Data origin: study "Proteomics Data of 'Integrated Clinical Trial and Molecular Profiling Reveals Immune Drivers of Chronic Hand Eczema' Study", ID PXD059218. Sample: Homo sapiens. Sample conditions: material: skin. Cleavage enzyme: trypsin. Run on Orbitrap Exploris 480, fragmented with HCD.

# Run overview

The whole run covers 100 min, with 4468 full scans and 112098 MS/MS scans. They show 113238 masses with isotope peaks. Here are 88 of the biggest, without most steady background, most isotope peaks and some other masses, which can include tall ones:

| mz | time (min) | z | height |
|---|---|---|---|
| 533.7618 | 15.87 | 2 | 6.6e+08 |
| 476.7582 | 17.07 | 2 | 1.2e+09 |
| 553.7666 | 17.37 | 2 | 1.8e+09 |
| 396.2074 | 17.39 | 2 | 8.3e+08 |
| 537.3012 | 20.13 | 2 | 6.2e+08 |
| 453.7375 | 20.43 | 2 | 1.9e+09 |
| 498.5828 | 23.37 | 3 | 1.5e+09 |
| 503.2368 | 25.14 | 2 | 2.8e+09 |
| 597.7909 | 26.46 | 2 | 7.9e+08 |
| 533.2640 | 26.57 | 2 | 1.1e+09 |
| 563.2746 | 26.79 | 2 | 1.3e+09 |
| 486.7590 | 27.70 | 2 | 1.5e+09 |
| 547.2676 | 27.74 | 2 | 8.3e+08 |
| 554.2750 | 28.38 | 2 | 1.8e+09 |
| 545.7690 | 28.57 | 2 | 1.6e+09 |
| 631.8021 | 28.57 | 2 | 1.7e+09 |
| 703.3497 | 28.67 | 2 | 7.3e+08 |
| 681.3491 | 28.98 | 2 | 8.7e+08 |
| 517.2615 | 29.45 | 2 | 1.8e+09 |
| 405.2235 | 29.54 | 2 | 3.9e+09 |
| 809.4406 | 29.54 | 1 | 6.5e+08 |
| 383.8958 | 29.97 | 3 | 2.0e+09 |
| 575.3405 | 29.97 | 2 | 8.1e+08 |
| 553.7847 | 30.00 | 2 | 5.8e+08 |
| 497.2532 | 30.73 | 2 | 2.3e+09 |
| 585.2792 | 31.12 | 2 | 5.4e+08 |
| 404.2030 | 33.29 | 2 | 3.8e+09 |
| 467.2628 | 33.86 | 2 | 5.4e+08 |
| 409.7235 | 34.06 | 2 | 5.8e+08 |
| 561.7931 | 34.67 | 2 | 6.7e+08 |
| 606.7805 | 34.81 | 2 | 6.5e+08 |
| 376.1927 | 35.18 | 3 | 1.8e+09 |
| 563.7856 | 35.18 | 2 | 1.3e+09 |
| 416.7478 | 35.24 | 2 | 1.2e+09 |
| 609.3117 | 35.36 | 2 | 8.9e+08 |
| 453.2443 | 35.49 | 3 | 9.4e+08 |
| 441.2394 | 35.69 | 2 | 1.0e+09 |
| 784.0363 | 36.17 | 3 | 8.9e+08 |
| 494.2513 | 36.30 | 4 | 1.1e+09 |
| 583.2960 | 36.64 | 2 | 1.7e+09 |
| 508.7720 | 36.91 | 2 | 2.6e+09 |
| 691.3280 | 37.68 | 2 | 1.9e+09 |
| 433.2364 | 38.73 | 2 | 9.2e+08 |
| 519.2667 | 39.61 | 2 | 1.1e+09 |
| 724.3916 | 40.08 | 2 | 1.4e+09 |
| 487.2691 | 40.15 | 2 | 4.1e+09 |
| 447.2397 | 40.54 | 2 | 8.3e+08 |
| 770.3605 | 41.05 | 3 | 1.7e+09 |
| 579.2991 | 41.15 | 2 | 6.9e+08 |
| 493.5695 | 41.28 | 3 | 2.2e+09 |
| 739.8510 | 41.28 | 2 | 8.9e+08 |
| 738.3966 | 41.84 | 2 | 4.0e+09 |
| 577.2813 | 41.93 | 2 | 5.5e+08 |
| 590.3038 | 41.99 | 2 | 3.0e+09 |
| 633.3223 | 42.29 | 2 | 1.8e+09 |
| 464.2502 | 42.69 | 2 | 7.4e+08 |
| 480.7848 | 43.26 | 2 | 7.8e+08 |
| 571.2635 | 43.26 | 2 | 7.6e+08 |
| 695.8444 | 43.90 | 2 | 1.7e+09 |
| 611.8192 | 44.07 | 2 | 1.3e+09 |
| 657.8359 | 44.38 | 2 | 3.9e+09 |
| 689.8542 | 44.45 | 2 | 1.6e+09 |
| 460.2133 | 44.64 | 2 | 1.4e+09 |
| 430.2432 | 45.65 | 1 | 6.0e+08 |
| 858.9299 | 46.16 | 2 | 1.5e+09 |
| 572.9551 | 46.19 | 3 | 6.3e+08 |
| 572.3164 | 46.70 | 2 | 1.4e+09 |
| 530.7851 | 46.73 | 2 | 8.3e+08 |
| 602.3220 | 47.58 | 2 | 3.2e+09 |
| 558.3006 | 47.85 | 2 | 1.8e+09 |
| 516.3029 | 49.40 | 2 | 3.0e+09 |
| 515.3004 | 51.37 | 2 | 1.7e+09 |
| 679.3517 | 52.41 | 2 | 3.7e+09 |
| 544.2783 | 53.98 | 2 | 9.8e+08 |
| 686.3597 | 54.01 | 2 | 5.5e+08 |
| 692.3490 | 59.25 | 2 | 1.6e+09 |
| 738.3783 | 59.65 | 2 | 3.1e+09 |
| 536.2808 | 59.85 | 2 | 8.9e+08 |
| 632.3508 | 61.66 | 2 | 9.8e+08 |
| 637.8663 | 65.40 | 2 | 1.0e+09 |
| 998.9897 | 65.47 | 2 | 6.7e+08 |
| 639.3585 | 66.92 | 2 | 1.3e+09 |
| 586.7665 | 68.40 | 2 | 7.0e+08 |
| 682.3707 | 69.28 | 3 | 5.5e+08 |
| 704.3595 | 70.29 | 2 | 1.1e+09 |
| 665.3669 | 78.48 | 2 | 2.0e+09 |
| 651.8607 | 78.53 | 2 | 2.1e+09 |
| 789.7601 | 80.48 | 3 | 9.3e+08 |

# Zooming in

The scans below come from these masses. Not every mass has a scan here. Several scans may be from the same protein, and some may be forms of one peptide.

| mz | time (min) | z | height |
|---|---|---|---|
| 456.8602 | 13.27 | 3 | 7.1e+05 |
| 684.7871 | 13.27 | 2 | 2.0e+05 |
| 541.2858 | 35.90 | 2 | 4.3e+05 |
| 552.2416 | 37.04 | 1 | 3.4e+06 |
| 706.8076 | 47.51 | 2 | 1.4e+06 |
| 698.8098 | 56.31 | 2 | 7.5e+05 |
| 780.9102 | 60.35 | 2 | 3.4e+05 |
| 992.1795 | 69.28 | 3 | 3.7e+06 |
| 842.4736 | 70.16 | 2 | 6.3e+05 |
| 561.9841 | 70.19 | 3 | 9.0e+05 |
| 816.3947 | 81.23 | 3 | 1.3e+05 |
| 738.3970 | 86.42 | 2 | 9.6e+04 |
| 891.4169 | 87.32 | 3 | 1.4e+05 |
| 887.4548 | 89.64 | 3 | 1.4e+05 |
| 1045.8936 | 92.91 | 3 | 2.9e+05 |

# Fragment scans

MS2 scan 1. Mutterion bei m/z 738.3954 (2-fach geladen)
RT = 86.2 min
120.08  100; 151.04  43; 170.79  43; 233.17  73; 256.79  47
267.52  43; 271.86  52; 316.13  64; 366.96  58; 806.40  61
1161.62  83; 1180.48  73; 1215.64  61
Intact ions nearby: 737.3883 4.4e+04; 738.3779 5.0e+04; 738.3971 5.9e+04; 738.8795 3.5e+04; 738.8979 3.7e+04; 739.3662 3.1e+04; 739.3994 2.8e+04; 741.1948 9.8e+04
Peak assignments:
| m/z | ion |
|---|---|
| 806.40 | y7 |
| 1215.64 | b10 |
Possible peptides:
1. KNKWLLESTDNK	0.35
2. other	0.65
Protein: Isoform 3 of Obg-like ATPase 1 (OLA1, Q9NTK5-3), if the peptide is right

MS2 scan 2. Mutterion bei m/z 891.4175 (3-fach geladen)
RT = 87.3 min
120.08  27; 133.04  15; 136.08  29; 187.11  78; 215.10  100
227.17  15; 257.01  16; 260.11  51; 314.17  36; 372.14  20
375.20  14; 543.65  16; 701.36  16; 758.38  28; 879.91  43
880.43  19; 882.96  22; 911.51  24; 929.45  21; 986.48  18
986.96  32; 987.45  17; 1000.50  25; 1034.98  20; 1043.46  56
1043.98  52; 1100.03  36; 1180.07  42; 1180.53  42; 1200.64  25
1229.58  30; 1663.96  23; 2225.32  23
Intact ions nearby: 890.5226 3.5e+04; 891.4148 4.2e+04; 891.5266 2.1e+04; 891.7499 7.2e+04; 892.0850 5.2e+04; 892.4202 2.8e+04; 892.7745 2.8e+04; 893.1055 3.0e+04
Peak assignments:
| m/z | ion |
|---|---|
| 701.36 | y6 |
| 758.38 | y7 |
| 1000.50 | y9 |
| 1200.64 | y11 |
| 986.48 | y17++ |
| 1043.46 | y18++ |
| 1100.03 | y19++ |
| 1229.58 | y21++ |
| 215.10 | b2 |
| 314.17 | b3 |
| 1034.98 | y18-NH3++ |
| 187.11 | a2 |
| 227.17 | internal-LL |
| 260.11 | internal-VC[+57.0215] |
| 120.08 | imm F |
| 133.04 | imm C(cam) |
| 136.08 | imm Y |
Possible peptides:
1. DVVC[+57.0215]LNDVSC[+57.0215]YFSLLEGGRPEDK	0.90
Protein: Diacylglycerol kinase alpha (DGKA, P23743)

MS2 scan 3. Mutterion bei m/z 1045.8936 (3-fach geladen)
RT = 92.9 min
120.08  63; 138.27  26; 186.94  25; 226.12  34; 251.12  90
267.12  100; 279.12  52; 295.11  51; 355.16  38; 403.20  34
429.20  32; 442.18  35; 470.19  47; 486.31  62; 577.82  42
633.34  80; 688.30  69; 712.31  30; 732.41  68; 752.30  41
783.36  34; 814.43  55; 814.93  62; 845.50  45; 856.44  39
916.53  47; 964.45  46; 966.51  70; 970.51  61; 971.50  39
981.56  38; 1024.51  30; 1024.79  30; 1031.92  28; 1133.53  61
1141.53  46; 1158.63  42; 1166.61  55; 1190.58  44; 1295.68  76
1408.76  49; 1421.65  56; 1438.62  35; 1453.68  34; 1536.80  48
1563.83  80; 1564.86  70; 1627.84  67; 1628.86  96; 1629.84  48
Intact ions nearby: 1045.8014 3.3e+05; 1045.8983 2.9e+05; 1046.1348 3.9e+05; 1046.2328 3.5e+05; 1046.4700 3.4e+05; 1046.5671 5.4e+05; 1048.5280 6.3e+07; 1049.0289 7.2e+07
Peak assignments:
| m/z | ion |
|---|---|
| 486.31 | y4 |
| 633.34 | y5 |
| 732.41 | y6 |
| 845.50 | y7 |
| 916.53 | y8 |
| 1627.84 | y14 |
| 814.43 | y14++ |
| 970.51 | b9 |
| 814.93 | y14++ isotope |
Possible peptides:
1. LLAVEAC[+57.0215]VNIAQLLPQEDLEALVM[+15.9949]PTLR	0.90
Protein: Serine/threonine-protein phosphatase 2A 65 kDa regulatory subunit A alpha isoform (PPP2R1A, P30153)

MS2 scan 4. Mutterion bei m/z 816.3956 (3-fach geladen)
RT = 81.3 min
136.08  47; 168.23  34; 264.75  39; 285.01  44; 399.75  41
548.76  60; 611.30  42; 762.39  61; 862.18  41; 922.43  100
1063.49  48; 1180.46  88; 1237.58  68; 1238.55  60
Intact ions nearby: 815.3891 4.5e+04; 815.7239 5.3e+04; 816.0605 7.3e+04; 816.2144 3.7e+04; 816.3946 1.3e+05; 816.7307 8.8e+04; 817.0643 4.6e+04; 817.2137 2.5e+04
Peak assignments:
| m/z | ion |
|---|---|
| 762.39 | y7 |
| 922.43 | y8 |
| 1237.58 | y11 |
Possible peptides:
1. M[+15.9949]TTLFC[+57.0215]INVLSEVC[+57.0215]GQDITTK selected as M+1	0.60
2. other	0.40
Protein: Serine/threonine-protein phosphatase 2A 65 kDa regulatory subunit A alpha isoform (PPP2R1A, P30153), if the peptide is right

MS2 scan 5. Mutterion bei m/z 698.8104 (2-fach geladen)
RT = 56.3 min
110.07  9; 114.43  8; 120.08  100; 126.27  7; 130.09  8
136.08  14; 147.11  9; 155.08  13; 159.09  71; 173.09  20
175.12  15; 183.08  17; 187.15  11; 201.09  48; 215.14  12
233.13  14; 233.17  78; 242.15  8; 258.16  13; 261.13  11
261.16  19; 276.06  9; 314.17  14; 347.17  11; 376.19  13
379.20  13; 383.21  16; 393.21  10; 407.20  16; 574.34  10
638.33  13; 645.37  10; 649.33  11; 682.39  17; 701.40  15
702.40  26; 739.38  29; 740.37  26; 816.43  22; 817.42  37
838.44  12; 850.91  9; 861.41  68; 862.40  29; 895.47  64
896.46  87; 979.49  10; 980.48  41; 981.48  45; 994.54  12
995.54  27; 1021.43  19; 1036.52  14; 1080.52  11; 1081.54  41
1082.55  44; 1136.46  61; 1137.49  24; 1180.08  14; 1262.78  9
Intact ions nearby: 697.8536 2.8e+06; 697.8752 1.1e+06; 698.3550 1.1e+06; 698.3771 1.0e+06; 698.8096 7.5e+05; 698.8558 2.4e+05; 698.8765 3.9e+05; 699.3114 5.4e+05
Peak assignments:
| m/z | ion |
|---|---|
| 147.11 | y1 |
| 407.20 | y3 |
| 649.33 | y5 |
| 861.41 | y7 |
| 1021.43 | y8 |
| 1136.46 | y9 |
| 261.16 | b2 |
| 376.19 | b3 |
| 130.09 | y1-NH3 |
| 233.17 | a2 |
| 120.08 | imm F |
Possible peptides:
1. FLDC[+57.0215]PDELMEK	0.99
Protein: Epidermal retinol dehydrogenase 2 (SDR16C5, Q8N3Y7)

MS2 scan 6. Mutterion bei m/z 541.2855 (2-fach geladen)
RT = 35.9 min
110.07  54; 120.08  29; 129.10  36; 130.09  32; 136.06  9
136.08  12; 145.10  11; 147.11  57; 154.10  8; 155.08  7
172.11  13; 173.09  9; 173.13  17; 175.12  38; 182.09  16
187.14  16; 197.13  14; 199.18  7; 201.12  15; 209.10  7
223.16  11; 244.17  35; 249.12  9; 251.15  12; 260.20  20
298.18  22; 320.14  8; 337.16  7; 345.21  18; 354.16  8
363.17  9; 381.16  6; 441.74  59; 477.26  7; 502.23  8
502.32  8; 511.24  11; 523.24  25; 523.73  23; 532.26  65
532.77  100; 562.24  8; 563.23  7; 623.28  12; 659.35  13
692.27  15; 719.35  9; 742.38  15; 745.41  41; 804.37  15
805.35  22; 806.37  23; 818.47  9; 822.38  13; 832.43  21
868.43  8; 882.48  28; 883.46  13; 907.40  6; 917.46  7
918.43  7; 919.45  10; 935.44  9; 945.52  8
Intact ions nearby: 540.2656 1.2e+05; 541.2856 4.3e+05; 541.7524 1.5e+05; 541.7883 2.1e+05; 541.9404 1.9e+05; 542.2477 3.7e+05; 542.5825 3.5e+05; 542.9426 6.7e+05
Peak assignments:
| m/z | ion |
|---|---|
| 147.11 | y1 |
| 260.20 | y2 |
| 502.32 | y4 |
| 745.41 | y7 |
| 882.48 | y8 |
| 441.74 | y8++ |
| 477.26 | y9++ |
| 337.16 | b3 |
| 822.38 | b8 |
| 129.10 | y1-H2O |
| 130.09 | y1-NH3 |
| 182.09 | b2-H2O |
| 320.14 | b3-NH3 |
| 562.24 | b6-H2O |
| 563.23 | b6-NH3 |
| 692.27 | b7-NH3 |
| 804.37 | b8-H2O |
| 805.35 | b8-NH3 |
| 917.46 | b9-H2O |
| 918.43 | b9-NH3 |
| 172.11 | a2 |
| 532.77 | prec-NH3++ |
| 209.10 | internal-AH |
| 110.07 | imm H |
Possible peptides:
1. QAHGADELLK	0.99
Protein: Actin-related protein 2/3 complex subunit 2 (ARPC2, O15144)

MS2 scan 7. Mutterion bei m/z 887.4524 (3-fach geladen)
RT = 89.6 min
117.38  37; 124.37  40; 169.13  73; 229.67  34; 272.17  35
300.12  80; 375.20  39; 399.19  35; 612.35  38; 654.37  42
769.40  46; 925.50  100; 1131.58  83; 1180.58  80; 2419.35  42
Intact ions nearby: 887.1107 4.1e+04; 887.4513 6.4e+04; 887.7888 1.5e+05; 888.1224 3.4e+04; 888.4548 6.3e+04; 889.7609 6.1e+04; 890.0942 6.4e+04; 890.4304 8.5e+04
Peak assignments:
| m/z | ion |
|---|---|
| 654.37 | y6 |
| 769.40 | y7 |
| 925.50 | y9 |
| 1131.58 | y20++ |
| 300.12 | b3 |
| 399.19 | b4 |
Possible peptides:
1. SDPVPFQIINNYFSIGVDASIAHR	0.60
2. other	0.40
Protein: Diacylglycerol kinase alpha (DGKA, P23743), if the peptide is right

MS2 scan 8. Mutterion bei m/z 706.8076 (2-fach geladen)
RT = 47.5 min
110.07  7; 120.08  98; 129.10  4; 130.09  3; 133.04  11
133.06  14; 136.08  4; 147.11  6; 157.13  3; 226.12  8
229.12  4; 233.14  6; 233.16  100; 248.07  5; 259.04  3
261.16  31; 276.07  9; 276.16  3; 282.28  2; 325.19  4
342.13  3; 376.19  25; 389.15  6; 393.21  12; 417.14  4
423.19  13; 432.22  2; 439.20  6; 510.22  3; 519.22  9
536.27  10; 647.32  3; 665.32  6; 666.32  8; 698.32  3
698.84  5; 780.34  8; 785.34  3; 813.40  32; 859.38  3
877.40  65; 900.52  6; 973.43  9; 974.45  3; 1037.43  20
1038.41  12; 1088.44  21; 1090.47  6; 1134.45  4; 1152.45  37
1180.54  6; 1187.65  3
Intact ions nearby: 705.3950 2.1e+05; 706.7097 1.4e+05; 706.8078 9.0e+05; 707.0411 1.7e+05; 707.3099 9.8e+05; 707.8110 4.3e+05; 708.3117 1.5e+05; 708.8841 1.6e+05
Relative to scan 5, this peptide measures about 15.99 Da heavier. Shared peaks include scan 5's b2, b3 and y1. Moved by the same mass: scan 5's y3 to 423.19, y5 to 665.32, y7 to 877.40, y8 to 1037.43, y9 to 1152.45.
Peak assignments:
| m/z | ion |
|---|---|
| 147.11 | y1 |
| 276.16 | y2 |
| 423.19 | y3 |
| 536.27 | y4 |
| 665.32 | y5 |
| 780.34 | y6 |
| 877.40 | y7 |
| 439.20 | y7++ |
| 1037.43 | y8 |
| 519.22 | y8++ |
| 1152.45 | y9 |
| 261.16 | b2 |
| 376.19 | b3 |
| 129.10 | y1-H2O |
| 130.09 | y1-NH3 |
| 813.40 | y7-CH4SO |
| 859.38 | y7-H2O |
| 973.43 | y8-CH4SO |
| 1134.45 | y9-H2O |
| 233.16 | a2 |
| 229.12 | internal-LD |
| 248.07 | internal-DC[+57.0215]-CO |
| 276.07 | internal-DC[+57.0215] |
| 342.13 | internal-PDE |
| 389.15 | internal-LDC[+57.0215] |
| 120.08 | imm F |
| 133.04 | imm C(cam) |
Possible peptides:
1. FLDC[+57.0215]PDELM[+15.9949]EK	0.99
Protein: Epidermal retinol dehydrogenase 2 (SDR16C5, Q8N3Y7)

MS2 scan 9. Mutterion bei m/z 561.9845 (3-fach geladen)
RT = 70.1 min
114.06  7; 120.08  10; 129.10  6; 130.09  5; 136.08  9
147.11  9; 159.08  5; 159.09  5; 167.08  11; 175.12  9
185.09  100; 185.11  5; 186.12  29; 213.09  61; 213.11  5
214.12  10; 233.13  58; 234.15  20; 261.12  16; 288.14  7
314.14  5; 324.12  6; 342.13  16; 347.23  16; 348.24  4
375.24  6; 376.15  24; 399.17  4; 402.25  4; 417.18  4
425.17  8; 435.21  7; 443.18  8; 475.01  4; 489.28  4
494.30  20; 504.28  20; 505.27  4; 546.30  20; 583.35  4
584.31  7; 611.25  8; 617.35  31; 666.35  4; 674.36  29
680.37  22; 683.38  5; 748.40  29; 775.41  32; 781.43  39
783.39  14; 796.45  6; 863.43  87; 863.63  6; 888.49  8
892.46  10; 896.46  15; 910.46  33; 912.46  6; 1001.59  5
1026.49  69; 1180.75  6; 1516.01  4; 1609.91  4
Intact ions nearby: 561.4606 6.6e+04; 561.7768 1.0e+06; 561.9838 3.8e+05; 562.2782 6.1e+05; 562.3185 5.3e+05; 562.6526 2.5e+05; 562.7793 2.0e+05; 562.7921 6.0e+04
Peak assignments:
| m/z | ion |
|---|---|
| 175.12 | y1 |
| 402.25 | y4 |
| 489.28 | y5 |
| 546.30 | y6 |
| 674.36 | y8 |
| 775.41 | y9 |
| 888.49 | y10 |
| 1001.59 | y11 |
| 214.12 | b2 |
| 584.31 | b6 |
| 683.38 | b7 |
| 796.45 | b8 |
| 666.35 | b7-NH3 |
| 186.12 | a2 |
Possible peptides:
1. NVAGEIVLITGAGSGLGR	0.99
Protein: Epidermal retinol dehydrogenase 2 (SDR16C5, Q8N3Y7)

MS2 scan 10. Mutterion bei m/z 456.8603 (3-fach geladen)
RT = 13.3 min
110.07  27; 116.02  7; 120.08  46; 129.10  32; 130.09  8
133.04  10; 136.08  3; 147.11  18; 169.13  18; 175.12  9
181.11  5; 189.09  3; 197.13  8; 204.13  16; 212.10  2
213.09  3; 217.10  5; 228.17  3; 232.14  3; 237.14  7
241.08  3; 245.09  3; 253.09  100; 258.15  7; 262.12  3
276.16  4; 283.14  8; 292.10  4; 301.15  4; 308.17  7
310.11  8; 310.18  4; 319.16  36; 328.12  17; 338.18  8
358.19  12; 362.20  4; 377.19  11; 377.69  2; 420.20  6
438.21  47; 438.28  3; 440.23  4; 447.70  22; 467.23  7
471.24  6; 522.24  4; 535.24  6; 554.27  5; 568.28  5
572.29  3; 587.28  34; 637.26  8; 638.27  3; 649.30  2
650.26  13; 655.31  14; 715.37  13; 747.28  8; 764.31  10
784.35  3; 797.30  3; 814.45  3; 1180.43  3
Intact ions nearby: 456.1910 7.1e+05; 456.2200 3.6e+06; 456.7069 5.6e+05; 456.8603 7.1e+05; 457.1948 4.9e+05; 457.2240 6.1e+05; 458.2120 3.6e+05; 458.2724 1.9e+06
Peak assignments:
| m/z | ion |
|---|---|
| 147.11 | y1 |
| 362.20 | y3 |
| 522.24 | y4 |
| 637.26 | y5 |
| 797.30 | y6 |
| 237.14 | b2 |
| 308.17 | b3 |
| 471.24 | b4 |
| 572.29 | b5 |
| 129.10 | y1-H2O |
| 130.09 | y1-NH3 |
| 258.15 | y2-NH3 |
| 554.27 | b5-H2O |
| 110.07 | imm H |
| 133.04 | imm C(cam) |
| 136.08 | imm Y |
Possible peptides:
1. VHAYTC[+57.0215]DC[+57.0215]SQK	0.99
Protein: Epidermal retinol dehydrogenase 2 (SDR16C5, Q8N3Y7)
Probable second peptide in the scan: QESTEYR, charge 2, m/z 456.71; its peaks: y1 175.12, y2 338.18, y3 467.23, y4 568.28, y5 655.31, y6 784.35

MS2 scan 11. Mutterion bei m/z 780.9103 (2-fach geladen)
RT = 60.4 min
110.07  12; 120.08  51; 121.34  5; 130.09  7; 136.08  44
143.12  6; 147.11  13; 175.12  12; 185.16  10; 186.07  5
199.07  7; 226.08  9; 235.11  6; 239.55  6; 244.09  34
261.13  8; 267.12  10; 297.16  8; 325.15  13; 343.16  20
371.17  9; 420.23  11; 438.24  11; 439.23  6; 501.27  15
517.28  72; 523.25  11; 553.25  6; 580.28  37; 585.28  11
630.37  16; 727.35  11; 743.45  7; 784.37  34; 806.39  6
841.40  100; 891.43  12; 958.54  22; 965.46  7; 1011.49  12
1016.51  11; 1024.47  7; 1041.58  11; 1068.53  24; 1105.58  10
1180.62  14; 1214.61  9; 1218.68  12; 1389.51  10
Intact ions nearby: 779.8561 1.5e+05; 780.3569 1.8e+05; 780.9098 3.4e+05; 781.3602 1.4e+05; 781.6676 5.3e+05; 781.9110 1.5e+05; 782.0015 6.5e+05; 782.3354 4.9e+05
Peak assignments:
| m/z | ion |
|---|---|
| 147.11 | y1 |
| 420.23 | y3 |
| 517.28 | y4 |
| 630.37 | y5 |
| 743.45 | y6 |
| 958.54 | y8 |
| 1105.58 | y9 |
| 244.09 | b2 |
| 343.16 | b3 |
| 130.09 | y1-NH3 |
| 1041.58 | y9-CH4SO |
| 226.08 | b2-H2O |
| 325.15 | b3-H2O |
| 438.24 | b4-H2O |
| 371.17 | internal-LPC[+57.0215] |
Possible peptides:
1. ENVIM[+15.9949]SQILPC[+57.0215]IK	0.99
Protein: Serine/threonine-protein phosphatase 2A 65 kDa regulatory subunit A alpha isoform (PPP2R1A, P30153)

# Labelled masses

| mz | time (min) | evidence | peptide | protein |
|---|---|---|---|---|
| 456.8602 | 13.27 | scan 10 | VHAYTC[+57.0215]DC[+57.0215]SQK | SDR16C5 |
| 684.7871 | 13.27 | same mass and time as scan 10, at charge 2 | VHAYTC[+57.0215]DC[+57.0215]SQK | SDR16C5 |
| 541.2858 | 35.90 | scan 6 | QAHGADELLK | ARPC2 |
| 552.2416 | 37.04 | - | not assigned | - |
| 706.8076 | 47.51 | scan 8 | FLDC[+57.0215]PDELM[+15.9949]EK | SDR16C5 |
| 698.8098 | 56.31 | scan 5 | FLDC[+57.0215]PDELMEK | SDR16C5 |
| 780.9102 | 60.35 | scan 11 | ENVIM[+15.9949]SQILPC[+57.0215]IK | PPP2R1A |
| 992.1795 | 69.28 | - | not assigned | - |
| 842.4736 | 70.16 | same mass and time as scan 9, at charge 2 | NVAGEIVLITGAGSGLGR | SDR16C5 |
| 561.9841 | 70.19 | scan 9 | NVAGEIVLITGAGSGLGR | SDR16C5 |
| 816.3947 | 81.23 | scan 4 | M[+15.9949]TTLFC[+57.0215]INVLSEVC[+57.0215]GQDITTK selected as M+1 (uncertain) | PPP2R1A, if the peptide is right |
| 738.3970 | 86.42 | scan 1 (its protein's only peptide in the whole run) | KNKWLLESTDNK (only a guess) | OLA1, if the peptide is right (rests on one peptide) |
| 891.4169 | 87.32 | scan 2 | DVVC[+57.0215]LNDVSC[+57.0215]YFSLLEGGRPEDK | DGKA |
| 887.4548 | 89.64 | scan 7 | SDPVPFQIINNYFSIGVDASIAHR (uncertain) | DGKA, if the peptide is right |
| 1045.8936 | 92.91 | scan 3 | LLAVEAC[+57.0215]VNIAQLLPQEDLEALVM[+15.9949]PTLR | PPP2R1A |

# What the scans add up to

- Scans 3 and 11: 2 peptides of Serine/threonine-protein phosphatase 2A 65 kDa regulatory subunit A alpha isoform (PPP2R1A, P30153). These scans cover residues 222-249 and 319-331 of its 589 residues. Scan 4 may belong here too.
- Scans 5, 8, 9 and 10: 3 peptides of Epidermal retinol dehydrogenase 2 (SDR16C5, Q8N3Y7). These scans cover residues 37-54, 92-102 and 134-144 of its 309 residues.